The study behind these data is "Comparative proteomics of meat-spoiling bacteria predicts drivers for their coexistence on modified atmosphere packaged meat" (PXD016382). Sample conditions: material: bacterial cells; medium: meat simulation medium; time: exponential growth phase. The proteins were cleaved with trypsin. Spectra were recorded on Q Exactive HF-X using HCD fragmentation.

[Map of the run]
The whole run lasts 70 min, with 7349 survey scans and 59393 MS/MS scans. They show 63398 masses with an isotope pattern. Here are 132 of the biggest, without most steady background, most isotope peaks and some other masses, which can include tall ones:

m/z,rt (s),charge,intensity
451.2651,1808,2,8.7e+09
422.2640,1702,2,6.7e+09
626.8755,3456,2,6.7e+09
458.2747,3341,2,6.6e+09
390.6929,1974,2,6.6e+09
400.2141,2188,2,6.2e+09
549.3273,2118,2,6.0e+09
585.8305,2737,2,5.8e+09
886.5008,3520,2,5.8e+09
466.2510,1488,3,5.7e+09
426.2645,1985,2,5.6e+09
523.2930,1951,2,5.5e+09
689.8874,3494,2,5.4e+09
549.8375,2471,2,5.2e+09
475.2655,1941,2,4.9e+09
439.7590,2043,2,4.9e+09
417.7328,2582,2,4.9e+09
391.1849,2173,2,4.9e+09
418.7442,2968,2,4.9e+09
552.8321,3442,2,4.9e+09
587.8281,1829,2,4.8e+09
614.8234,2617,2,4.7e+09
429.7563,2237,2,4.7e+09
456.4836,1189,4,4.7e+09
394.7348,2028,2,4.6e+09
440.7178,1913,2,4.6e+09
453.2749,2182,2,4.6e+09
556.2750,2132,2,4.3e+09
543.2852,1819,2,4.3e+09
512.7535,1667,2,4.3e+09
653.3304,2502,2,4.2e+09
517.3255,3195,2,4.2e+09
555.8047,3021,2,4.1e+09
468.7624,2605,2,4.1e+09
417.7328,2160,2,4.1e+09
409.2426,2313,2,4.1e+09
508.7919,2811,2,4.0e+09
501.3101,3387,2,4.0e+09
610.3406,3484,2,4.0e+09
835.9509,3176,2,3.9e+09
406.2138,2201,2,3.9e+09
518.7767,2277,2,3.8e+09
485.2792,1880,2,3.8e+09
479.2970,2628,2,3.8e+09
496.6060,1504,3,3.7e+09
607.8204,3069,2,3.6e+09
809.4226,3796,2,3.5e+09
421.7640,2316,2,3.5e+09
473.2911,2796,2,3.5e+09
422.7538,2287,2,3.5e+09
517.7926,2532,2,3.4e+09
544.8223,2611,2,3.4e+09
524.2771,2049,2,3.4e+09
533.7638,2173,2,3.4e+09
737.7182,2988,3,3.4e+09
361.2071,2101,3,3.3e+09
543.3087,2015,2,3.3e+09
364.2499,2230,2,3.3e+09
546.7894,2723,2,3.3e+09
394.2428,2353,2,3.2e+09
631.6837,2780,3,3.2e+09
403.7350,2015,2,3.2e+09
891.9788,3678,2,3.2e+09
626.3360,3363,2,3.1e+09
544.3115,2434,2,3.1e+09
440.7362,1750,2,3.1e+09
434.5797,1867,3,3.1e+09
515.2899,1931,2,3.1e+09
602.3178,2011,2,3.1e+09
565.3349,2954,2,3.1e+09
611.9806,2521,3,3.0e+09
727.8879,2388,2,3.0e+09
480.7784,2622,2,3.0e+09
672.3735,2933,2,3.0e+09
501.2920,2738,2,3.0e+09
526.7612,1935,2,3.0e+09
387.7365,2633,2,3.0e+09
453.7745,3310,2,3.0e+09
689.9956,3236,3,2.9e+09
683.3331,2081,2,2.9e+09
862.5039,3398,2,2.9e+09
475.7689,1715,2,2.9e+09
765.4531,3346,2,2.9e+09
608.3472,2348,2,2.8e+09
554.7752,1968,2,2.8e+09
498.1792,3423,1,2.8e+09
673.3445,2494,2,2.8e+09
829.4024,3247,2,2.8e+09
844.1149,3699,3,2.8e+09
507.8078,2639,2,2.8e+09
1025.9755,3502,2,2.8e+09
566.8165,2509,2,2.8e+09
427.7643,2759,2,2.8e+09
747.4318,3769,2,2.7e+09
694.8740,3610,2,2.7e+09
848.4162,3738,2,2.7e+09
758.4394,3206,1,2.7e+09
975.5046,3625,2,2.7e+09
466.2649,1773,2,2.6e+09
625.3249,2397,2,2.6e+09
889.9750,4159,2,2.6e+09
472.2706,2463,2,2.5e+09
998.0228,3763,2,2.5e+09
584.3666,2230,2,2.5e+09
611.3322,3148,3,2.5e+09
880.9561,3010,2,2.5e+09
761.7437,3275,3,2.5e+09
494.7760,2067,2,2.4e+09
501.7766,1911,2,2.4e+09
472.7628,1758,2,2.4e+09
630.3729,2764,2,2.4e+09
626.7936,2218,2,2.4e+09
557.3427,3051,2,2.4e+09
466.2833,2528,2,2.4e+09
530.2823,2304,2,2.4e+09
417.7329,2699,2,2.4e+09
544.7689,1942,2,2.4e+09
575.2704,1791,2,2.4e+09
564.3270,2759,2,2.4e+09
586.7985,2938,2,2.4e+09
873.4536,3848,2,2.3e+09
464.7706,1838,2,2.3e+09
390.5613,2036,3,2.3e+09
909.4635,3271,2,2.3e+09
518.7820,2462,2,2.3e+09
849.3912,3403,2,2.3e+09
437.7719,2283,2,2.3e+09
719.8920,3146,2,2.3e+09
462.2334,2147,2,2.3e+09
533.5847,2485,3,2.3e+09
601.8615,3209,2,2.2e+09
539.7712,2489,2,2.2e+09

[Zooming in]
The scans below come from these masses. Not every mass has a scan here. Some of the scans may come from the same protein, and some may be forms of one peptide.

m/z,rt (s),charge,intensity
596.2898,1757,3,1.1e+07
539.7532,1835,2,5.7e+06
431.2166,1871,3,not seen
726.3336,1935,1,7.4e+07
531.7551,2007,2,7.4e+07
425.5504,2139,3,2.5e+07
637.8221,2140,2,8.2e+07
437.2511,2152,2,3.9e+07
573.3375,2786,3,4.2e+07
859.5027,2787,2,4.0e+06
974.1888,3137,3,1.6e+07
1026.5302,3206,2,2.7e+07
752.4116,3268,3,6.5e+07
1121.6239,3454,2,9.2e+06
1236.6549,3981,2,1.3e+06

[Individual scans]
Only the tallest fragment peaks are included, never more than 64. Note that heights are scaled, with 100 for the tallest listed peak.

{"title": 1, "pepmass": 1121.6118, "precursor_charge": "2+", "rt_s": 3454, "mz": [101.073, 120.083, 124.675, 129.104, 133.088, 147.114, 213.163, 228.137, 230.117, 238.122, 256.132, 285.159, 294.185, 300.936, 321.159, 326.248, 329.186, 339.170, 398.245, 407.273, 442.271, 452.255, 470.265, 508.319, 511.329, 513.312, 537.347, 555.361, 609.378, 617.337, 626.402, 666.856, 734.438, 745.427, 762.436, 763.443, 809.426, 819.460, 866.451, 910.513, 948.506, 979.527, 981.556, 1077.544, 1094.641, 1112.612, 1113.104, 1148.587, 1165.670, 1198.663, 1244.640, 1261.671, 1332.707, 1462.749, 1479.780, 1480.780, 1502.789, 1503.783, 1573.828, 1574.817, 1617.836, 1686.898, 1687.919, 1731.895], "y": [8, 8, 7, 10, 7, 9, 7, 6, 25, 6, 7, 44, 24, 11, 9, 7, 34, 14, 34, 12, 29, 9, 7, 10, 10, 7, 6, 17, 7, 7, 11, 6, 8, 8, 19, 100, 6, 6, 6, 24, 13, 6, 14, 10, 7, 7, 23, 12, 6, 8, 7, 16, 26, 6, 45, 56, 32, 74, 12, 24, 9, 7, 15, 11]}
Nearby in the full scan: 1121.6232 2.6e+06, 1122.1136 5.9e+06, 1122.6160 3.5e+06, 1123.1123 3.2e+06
Matched peaks: 147.114 y1, 294.185 y2, 407.273 y3, 508.319 y4, 763.443 y7, 910.513 y8, 981.556 y9, 1094.641 y10, 1165.670 y11, 1480.780 y14, 1617.836 y15, 809.426 y15^2+, 1731.895 y16, 866.451 y16^2+, 979.527 y18^2+, 285.159 b3, 398.245 b4, 511.329 b5, 762.436 b7, 819.460 b8, 948.506 b9, 1077.544 b10, 1148.587 b11, 1261.671 b12, 1332.707 b13, 666.856 b13^2+, 1479.780 b14, 745.427 y7-18, 1244.640 b12-17, 1462.749 b14-17, 129.104 a2, 734.438 a7, 1112.612 parent-18^2+, 1113.104 parent-17^2+, 228.137 VQ internal, 238.122 PGT-18 internal, 256.132 PGT internal, 470.265 PGTTL internal, 617.337 PGTTLF internal, 101.073 immonium Q, 120.083 immonium F
Proposed peptides:
1. GVQLINHGEEALAFPGTTLFK (very high, 99%)
Source protein: Quinone-dependent D-lactate dehydrogenase (dld, A0A9Q3SYC7)
Looks chimeric with: TQVLILAPSQELAMQTTAVAR/2 at m/z 1121.13, with 230.117 b2, 329.186 b3, 442.271 b4, 555.361 b5, 1502.789 y14, 1573.828 y15, 1686.898 y16

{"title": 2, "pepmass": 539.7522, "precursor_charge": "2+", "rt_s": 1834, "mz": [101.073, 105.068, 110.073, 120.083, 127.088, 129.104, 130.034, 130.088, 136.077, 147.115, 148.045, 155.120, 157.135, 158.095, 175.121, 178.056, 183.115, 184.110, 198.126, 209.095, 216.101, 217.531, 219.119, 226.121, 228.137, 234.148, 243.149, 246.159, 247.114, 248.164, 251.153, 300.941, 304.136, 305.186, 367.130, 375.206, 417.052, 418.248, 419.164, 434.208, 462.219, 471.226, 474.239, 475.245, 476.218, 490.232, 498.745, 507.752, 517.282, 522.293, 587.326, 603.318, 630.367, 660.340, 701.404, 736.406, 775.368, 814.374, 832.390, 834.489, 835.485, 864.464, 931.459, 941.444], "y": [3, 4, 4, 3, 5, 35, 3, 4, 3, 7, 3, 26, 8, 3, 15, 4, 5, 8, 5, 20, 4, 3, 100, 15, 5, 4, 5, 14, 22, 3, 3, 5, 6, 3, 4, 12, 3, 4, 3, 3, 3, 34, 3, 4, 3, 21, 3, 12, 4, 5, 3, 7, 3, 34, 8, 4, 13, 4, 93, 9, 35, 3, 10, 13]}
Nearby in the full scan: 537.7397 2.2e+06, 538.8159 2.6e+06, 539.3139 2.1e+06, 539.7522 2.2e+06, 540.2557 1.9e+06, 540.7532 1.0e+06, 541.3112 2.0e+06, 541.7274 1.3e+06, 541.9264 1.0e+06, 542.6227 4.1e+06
Matched peaks: 175.121 y1, 246.159 y2, 375.206 y3, 490.232 y4, 603.318 y5, 660.340 y6, 775.368 y7, 832.390 y8, 931.459 y9, 247.114 b2, 304.136 b3, 419.164 b4, 158.095 y1-17, 814.374 y8-18, 183.115 b2-64, 219.119 a2, 507.752 parent-64^2+
Proposed peptides:
1. M(ox)VGDGIDEAR (very high, 99%)
Source protein: Quinone-dependent D-lactate dehydrogenase (dld, A0A9Q3SYC7)

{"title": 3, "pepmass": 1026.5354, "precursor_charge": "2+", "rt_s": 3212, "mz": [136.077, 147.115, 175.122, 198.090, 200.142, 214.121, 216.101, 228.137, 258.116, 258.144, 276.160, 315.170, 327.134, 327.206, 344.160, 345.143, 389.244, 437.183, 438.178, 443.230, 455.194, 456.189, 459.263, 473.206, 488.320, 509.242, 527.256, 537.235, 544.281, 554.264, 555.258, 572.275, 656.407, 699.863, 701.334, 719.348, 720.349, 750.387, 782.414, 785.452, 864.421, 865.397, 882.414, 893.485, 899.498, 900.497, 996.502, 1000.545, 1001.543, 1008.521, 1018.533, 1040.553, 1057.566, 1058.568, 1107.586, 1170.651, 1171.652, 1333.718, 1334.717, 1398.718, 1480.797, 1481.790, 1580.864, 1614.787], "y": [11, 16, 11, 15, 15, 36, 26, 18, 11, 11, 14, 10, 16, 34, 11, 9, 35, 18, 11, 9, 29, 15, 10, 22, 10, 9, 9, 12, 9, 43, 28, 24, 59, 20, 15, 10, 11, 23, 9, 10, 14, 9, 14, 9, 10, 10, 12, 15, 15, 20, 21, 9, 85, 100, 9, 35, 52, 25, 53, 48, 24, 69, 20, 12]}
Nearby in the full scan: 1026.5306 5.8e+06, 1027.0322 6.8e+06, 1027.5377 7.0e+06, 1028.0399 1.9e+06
Matched peaks: 147.115 y1, 276.160 y2, 389.244 y3, 488.320 y4, 656.407 y6, 785.452 y7, 899.498 y8, 1000.545 y9, 1057.566 y10, 1170.651 y11, 1333.718 y12, 1480.797 y13, 345.143 b4, 473.206 b5, 572.275 b6, 719.348 b7, 882.414 b8, 327.134 b4-18, 455.194 b5-18, 554.264 b6-18, 701.334 b7-18, 544.281 a6, 198.090 GAS-18 internal, 216.101 GAS internal, 315.170 SQV internal, 344.160 GASQ internal, 136.077 immonium Y, 900.497 y8 isotope, 1001.543 y9 isotope, 1058.568 y10 isotope
Proposed peptides:
1. EGASQVFYIGTNEPAVLEK (very high, 99%)
Source protein: Quinone-dependent D-lactate dehydrogenase (dld, A0A9Q3SYC7)

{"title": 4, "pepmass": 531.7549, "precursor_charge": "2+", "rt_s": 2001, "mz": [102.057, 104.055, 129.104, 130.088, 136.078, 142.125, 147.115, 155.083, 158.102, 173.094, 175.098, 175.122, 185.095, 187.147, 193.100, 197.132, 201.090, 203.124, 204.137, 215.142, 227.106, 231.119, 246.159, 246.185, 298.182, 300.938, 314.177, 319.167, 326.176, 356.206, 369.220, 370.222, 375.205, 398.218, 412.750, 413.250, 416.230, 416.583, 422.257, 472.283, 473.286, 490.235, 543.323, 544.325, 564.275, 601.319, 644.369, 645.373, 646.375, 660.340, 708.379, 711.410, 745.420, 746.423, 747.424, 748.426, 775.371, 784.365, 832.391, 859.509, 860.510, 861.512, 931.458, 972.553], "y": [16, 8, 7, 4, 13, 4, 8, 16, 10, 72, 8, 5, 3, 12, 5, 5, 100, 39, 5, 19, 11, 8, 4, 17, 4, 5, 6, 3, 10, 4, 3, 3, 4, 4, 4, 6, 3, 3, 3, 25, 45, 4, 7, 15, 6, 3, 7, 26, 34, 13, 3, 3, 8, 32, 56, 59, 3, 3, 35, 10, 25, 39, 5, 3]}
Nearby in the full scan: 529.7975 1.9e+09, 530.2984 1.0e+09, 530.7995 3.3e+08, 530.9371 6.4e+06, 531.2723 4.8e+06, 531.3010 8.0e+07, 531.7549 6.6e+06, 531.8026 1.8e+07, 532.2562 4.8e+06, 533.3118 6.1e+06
Compared with scan 2, this peptide measures about 15.99 Da lighter. Shared peaks include scan 2's y1, y2, y3, y4, y6, y7, y8 and y9. Shifted by that mass: that scan's b2 to 231.119.
Matched peaks: 175.122 y1, 246.159 y2, 375.205 y3, 490.235 y4, 660.340 y6, 775.371 y7, 832.391 y8, 931.458 y9, 231.119 b2, 203.124 a2, 102.057 immonium E, 104.055 immonium M
Proposed peptides:
1. MVGDGIDEAR (high, 90%)
Source protein: Quinone-dependent D-lactate dehydrogenase (dld, A0A9Q3SYC7)

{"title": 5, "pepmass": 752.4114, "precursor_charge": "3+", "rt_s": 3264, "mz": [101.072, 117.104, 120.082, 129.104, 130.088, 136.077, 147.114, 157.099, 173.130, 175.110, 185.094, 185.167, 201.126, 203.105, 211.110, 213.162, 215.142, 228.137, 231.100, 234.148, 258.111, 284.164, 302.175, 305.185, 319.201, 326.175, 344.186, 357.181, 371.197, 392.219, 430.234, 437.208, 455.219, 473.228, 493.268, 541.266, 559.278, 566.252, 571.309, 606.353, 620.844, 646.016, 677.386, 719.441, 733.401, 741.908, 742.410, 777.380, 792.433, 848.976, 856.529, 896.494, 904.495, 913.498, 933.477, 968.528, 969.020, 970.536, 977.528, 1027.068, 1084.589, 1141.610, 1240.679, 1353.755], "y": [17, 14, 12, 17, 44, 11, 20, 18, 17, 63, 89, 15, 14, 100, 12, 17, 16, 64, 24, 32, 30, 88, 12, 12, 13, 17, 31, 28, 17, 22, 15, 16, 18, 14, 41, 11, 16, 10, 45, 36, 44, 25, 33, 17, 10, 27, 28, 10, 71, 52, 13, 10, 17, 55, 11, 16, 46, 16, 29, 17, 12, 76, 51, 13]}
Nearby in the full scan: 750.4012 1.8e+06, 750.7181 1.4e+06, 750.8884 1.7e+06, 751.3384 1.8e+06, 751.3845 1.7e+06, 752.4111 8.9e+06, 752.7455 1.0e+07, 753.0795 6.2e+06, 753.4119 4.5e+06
Matched peaks: 147.114 y1, 234.148 y2, 305.185 y3, 392.219 y4, 493.268 y5, 606.353 y6, 719.441 y7, 970.536 y9, 1084.589 y10, 1141.610 y11, 571.309 y11^2+, 1240.679 y12, 620.844 y12^2+, 1353.755 y13, 677.386 y13^2+, 741.908 y14^2+, 792.433 y15^2+, 848.976 y16^2+, 913.498 y17^2+, 977.528 y18^2+, 1027.068 y19^2+, 203.105 b2, 302.175 b3, 430.234 b4, 559.278 b5, 129.104 y1-18, 130.088 y1-17, 733.401 y14-17^2+, 904.495 y17-18^2+, 968.528 y18-18^2+, 969.020 y18-17^2+, 185.094 b2-18, 284.164 b3-18, 541.266 b5-18, 175.110 a2, 157.099 VG internal, 173.130 TV-28 internal, 185.167 IV-28 internal, 201.126 TV internal, 213.162 IV internal, 215.142 LT internal, 228.137 VQ internal, 231.100 TE internal, 258.111 QE internal, 326.175 ELT-18 internal, 344.186 ELT internal, 357.181 VQE internal, 371.197 QEL internal, 473.228 ELTE internal, 101.072 immonium Q, 742.410 y14^2+ isotope
Proposed peptides:
1. TTVQELTEIVGNNHIITSASK (very high, 99%)
Source protein: Quinone-dependent D-lactate dehydrogenase (dld, A0A9Q3SYC7)

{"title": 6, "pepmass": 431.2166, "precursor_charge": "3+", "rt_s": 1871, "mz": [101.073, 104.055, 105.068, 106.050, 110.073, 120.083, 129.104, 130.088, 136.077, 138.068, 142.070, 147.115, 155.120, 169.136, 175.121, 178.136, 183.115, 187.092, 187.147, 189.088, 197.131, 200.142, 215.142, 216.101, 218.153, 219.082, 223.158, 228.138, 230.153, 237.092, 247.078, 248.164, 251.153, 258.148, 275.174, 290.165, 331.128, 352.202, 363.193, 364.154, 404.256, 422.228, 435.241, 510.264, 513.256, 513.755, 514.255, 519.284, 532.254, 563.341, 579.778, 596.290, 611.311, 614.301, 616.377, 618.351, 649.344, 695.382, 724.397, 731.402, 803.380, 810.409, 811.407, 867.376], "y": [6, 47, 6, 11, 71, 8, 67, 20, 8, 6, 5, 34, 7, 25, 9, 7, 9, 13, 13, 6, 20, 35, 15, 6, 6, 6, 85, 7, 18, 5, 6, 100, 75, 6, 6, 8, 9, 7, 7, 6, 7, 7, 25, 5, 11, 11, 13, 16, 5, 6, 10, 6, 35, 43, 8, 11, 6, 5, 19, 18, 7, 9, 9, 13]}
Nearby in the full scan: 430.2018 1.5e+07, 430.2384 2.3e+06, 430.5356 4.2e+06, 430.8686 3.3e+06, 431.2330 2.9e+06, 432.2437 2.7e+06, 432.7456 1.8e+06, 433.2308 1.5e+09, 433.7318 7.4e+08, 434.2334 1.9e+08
Matched peaks: no assignments
Proposed peptides: not identified

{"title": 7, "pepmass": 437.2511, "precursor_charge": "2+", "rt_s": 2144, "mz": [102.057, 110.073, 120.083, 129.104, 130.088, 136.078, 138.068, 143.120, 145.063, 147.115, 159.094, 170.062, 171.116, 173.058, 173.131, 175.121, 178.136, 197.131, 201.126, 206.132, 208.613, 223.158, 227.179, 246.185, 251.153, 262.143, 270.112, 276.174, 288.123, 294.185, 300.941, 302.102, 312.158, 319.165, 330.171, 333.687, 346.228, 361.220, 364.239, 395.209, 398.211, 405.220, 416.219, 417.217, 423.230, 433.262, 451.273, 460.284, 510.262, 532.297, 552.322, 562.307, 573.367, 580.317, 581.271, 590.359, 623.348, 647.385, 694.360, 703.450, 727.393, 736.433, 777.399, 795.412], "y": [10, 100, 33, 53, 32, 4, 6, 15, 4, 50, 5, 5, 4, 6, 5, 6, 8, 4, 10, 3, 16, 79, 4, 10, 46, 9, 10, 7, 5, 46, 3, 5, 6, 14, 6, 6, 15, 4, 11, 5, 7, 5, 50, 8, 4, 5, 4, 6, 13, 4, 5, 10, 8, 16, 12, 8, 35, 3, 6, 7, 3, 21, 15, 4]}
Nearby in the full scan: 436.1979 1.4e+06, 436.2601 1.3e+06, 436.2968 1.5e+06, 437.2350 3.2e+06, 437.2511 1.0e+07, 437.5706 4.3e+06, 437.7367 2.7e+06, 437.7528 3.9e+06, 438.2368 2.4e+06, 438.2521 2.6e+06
Matched peaks: 147.115 y1, 294.185 y2, 423.230 y3, 510.262 y4, 623.348 y5, 736.433 y6, 251.153 b2, 364.239 b3, 451.273 b4, 580.317 b5, 727.393 b6, 129.104 y1-18, 130.088 y1-17, 276.174 y2-18, 405.220 y3-18, 346.228 b3-18, 433.262 b4-18, 562.307 b5-18, 223.158 a2, 552.322 a5, 173.131 LS-28 internal, 201.126 LS internal, 227.179 IL internal, 312.158 LSE-18 internal, 330.171 LSE internal, 102.057 immonium E, 110.073 immonium H, 120.083 immonium F
Proposed peptides:
1. HILSEFK (very high, 99%)
Source protein: Quinone-dependent D-lactate dehydrogenase (dld, A0A9Q3SYC7)

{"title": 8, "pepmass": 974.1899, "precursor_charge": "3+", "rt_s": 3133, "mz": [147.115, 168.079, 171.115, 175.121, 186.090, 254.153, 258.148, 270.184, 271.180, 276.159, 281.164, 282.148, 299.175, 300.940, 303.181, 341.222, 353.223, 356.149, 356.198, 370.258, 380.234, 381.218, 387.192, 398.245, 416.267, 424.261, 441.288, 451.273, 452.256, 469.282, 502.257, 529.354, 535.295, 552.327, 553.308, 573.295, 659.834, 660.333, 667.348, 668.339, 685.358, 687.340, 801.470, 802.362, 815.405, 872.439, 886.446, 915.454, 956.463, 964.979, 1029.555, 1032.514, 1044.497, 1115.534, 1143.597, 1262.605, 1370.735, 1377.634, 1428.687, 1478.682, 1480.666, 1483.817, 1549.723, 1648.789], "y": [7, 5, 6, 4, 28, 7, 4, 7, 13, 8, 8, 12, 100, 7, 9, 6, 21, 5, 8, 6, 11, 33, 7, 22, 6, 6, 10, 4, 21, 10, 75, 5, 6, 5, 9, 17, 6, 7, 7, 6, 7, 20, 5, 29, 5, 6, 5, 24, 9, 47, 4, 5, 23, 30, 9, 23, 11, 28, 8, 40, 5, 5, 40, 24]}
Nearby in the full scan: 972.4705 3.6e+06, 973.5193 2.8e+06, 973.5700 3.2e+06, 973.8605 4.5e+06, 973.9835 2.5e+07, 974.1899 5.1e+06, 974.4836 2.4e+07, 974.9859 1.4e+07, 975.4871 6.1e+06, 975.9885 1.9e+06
Matched peaks: 175.121 y1, 303.181 y2, 416.267 y3, 529.354 y4, 801.470 y8, 1029.555 y10, 1143.597 y11, 1370.735 y14, 1483.817 y15, 659.834 b14-18^2+, 660.333 b14-18^2+ isotope
Proposed peptides:
1. EPHSVIGSSNLGASVIGGINNNSGGALIQR with an M+2 precursor (high, 85%)
Source protein: Quinone-dependent D-lactate dehydrogenase (dld, A0A9Q3SYC7)

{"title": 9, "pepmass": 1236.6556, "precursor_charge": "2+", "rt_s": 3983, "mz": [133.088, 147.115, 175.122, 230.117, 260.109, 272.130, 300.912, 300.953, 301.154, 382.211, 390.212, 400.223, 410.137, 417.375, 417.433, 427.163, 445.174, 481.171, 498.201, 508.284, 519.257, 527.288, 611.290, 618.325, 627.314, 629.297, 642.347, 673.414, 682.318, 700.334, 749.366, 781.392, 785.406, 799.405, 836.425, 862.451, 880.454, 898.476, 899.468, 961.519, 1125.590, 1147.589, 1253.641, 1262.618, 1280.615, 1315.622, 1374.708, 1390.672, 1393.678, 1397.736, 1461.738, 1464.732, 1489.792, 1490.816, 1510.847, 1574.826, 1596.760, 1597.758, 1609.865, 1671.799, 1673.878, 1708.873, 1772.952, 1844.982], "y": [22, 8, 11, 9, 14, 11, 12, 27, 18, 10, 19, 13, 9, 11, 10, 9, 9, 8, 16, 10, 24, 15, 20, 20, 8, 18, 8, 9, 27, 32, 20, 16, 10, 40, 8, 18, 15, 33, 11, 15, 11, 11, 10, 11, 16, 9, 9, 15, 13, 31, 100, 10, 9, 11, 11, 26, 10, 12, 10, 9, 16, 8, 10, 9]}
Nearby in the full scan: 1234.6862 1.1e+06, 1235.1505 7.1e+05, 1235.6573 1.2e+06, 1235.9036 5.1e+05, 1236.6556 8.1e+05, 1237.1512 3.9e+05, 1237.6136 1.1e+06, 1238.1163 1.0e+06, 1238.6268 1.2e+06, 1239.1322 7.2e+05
Matched peaks: 147.115 y1, 673.414 y5, 1461.738 y12, 1574.826 y13, 1673.878 y14, 1772.952 y15, 445.174 b5, 629.297 b7, 700.334 b8, 799.405 b9, 898.476 b10, 1397.736 y12-64, 427.163 b5-18, 498.201 b6-18, 611.290 b7-18, 682.318 b8-18, 781.392 b9-18, 880.454 b10-18, 1393.678 b15-17, 382.211 LPGN internal
Proposed peptides:
1. SGQGDALAVVLPGNMM(ox)ELWQVLK (low, 50%)
2. SGQGDALAVVLPGNM(ox)MELWQVLK (low, 40%)
Source protein: Quinone-dependent D-lactate dehydrogenase (dld, A0A9Q3SYC7)

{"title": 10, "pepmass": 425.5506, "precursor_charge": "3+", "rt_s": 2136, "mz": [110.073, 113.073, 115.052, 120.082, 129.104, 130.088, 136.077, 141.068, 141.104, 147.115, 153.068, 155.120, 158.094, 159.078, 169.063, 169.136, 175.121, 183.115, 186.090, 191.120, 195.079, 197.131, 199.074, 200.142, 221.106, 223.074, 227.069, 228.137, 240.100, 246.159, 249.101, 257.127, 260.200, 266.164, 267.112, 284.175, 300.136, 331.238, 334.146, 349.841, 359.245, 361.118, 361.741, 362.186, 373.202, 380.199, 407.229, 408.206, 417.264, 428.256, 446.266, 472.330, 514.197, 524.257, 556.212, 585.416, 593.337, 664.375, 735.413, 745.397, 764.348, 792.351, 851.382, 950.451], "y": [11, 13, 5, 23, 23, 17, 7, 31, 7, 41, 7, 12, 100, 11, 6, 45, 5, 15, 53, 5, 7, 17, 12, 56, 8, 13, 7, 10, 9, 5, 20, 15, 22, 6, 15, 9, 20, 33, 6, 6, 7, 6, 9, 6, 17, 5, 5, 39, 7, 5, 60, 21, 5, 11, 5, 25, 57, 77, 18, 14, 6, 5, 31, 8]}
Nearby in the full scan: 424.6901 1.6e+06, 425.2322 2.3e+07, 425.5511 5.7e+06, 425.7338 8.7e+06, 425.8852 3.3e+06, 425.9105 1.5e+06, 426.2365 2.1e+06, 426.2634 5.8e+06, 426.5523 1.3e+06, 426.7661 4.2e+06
Matched peaks: 147.115 y1, 284.175 y2, 764.348 y6, 851.382 y7, 950.451 y8, 524.257 y9^2+, 349.841 y9^3+, 228.137 b2, 129.104 y1-18, 130.088 y1-17, 266.164 y2-18, 407.229 b4-17, 200.142 a2, 110.073 immonium H, 136.077 immonium Y
Proposed peptides:
1. NLPVSGEYMHK (very high, 99%)
Source protein: Quinone-dependent D-lactate dehydrogenase (dld, A0A9Q3SYC7)
Looks chimeric with: EHILLAR/2 at m/z 426.26, with 175.121 y1, 246.159 y2, 267.112 b2, 359.245 y3, 380.199 b3, 472.330 y4, 585.416 y5

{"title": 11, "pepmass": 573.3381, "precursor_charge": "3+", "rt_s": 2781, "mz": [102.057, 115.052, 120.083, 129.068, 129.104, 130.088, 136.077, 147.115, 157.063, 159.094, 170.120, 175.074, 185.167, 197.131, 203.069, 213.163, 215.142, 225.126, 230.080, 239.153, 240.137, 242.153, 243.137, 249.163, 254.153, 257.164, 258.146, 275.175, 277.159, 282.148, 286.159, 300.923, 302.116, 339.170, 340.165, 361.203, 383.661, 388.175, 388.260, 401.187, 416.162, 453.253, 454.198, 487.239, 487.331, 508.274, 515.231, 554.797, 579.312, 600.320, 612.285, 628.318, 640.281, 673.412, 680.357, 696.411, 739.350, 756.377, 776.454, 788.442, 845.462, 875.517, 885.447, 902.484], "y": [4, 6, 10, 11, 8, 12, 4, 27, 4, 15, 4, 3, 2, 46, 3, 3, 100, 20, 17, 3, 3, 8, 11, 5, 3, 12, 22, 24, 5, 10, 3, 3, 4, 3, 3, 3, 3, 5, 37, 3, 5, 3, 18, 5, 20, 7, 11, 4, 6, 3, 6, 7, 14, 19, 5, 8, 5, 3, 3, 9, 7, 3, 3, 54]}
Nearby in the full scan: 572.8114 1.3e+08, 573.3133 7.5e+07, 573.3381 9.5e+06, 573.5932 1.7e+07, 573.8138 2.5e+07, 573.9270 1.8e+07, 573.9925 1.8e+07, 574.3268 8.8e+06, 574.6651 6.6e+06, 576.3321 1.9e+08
Matched peaks: 147.115 y1, 696.411 y6, 776.454 b7, 875.517 b8, 129.104 y1-18, 130.088 y1-17, 120.083 immonium F
Proposed peptides:
1. LLQHVGQVFPNQLPK (high, 90%)
Source protein: Quinone-dependent D-lactate dehydrogenase (dld, A0A9Q3SYC7)

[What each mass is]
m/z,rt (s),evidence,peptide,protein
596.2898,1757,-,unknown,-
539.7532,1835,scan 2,M(ox)VGDGIDEAR,dld
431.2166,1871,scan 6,unknown,-
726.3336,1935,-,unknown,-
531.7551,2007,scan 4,MVGDGIDEAR,dld
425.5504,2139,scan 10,NLPVSGEYMHK,dld
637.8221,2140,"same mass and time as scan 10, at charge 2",NLPVSGEYMHK,dld
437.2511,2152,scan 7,HILSEFK,dld
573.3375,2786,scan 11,LLQHVGQVFPNQLPK,dld
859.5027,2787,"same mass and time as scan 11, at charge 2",LLQHVGQVFPNQLPK,dld
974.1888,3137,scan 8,EPHSVIGSSNLGASVIGGINNNSGGALIQR with an M+2 precursor,dld
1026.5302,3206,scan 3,EGASQVFYIGTNEPAVLEK,dld
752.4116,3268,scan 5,TTVQELTEIVGNNHIITSASK,dld
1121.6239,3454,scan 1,GVQLINHGEEALAFPGTTLFK,dld
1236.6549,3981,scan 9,SGQGDALAVVLPGNMM(ox)ELWQVLK (site uncertain),dld

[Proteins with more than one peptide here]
- Scans 1, 2, 3, 4, 5, 7, 8, 9, 10 and 11: 9 peptides of Quinone-dependent D-lactate dehydrogenase (dld, A0A9Q3SYC7). These scans cover residues 2-22, 32-54, 96-116, 127-156, 264-282, 286-303, 356-370 and 387-396 of its 561 residues.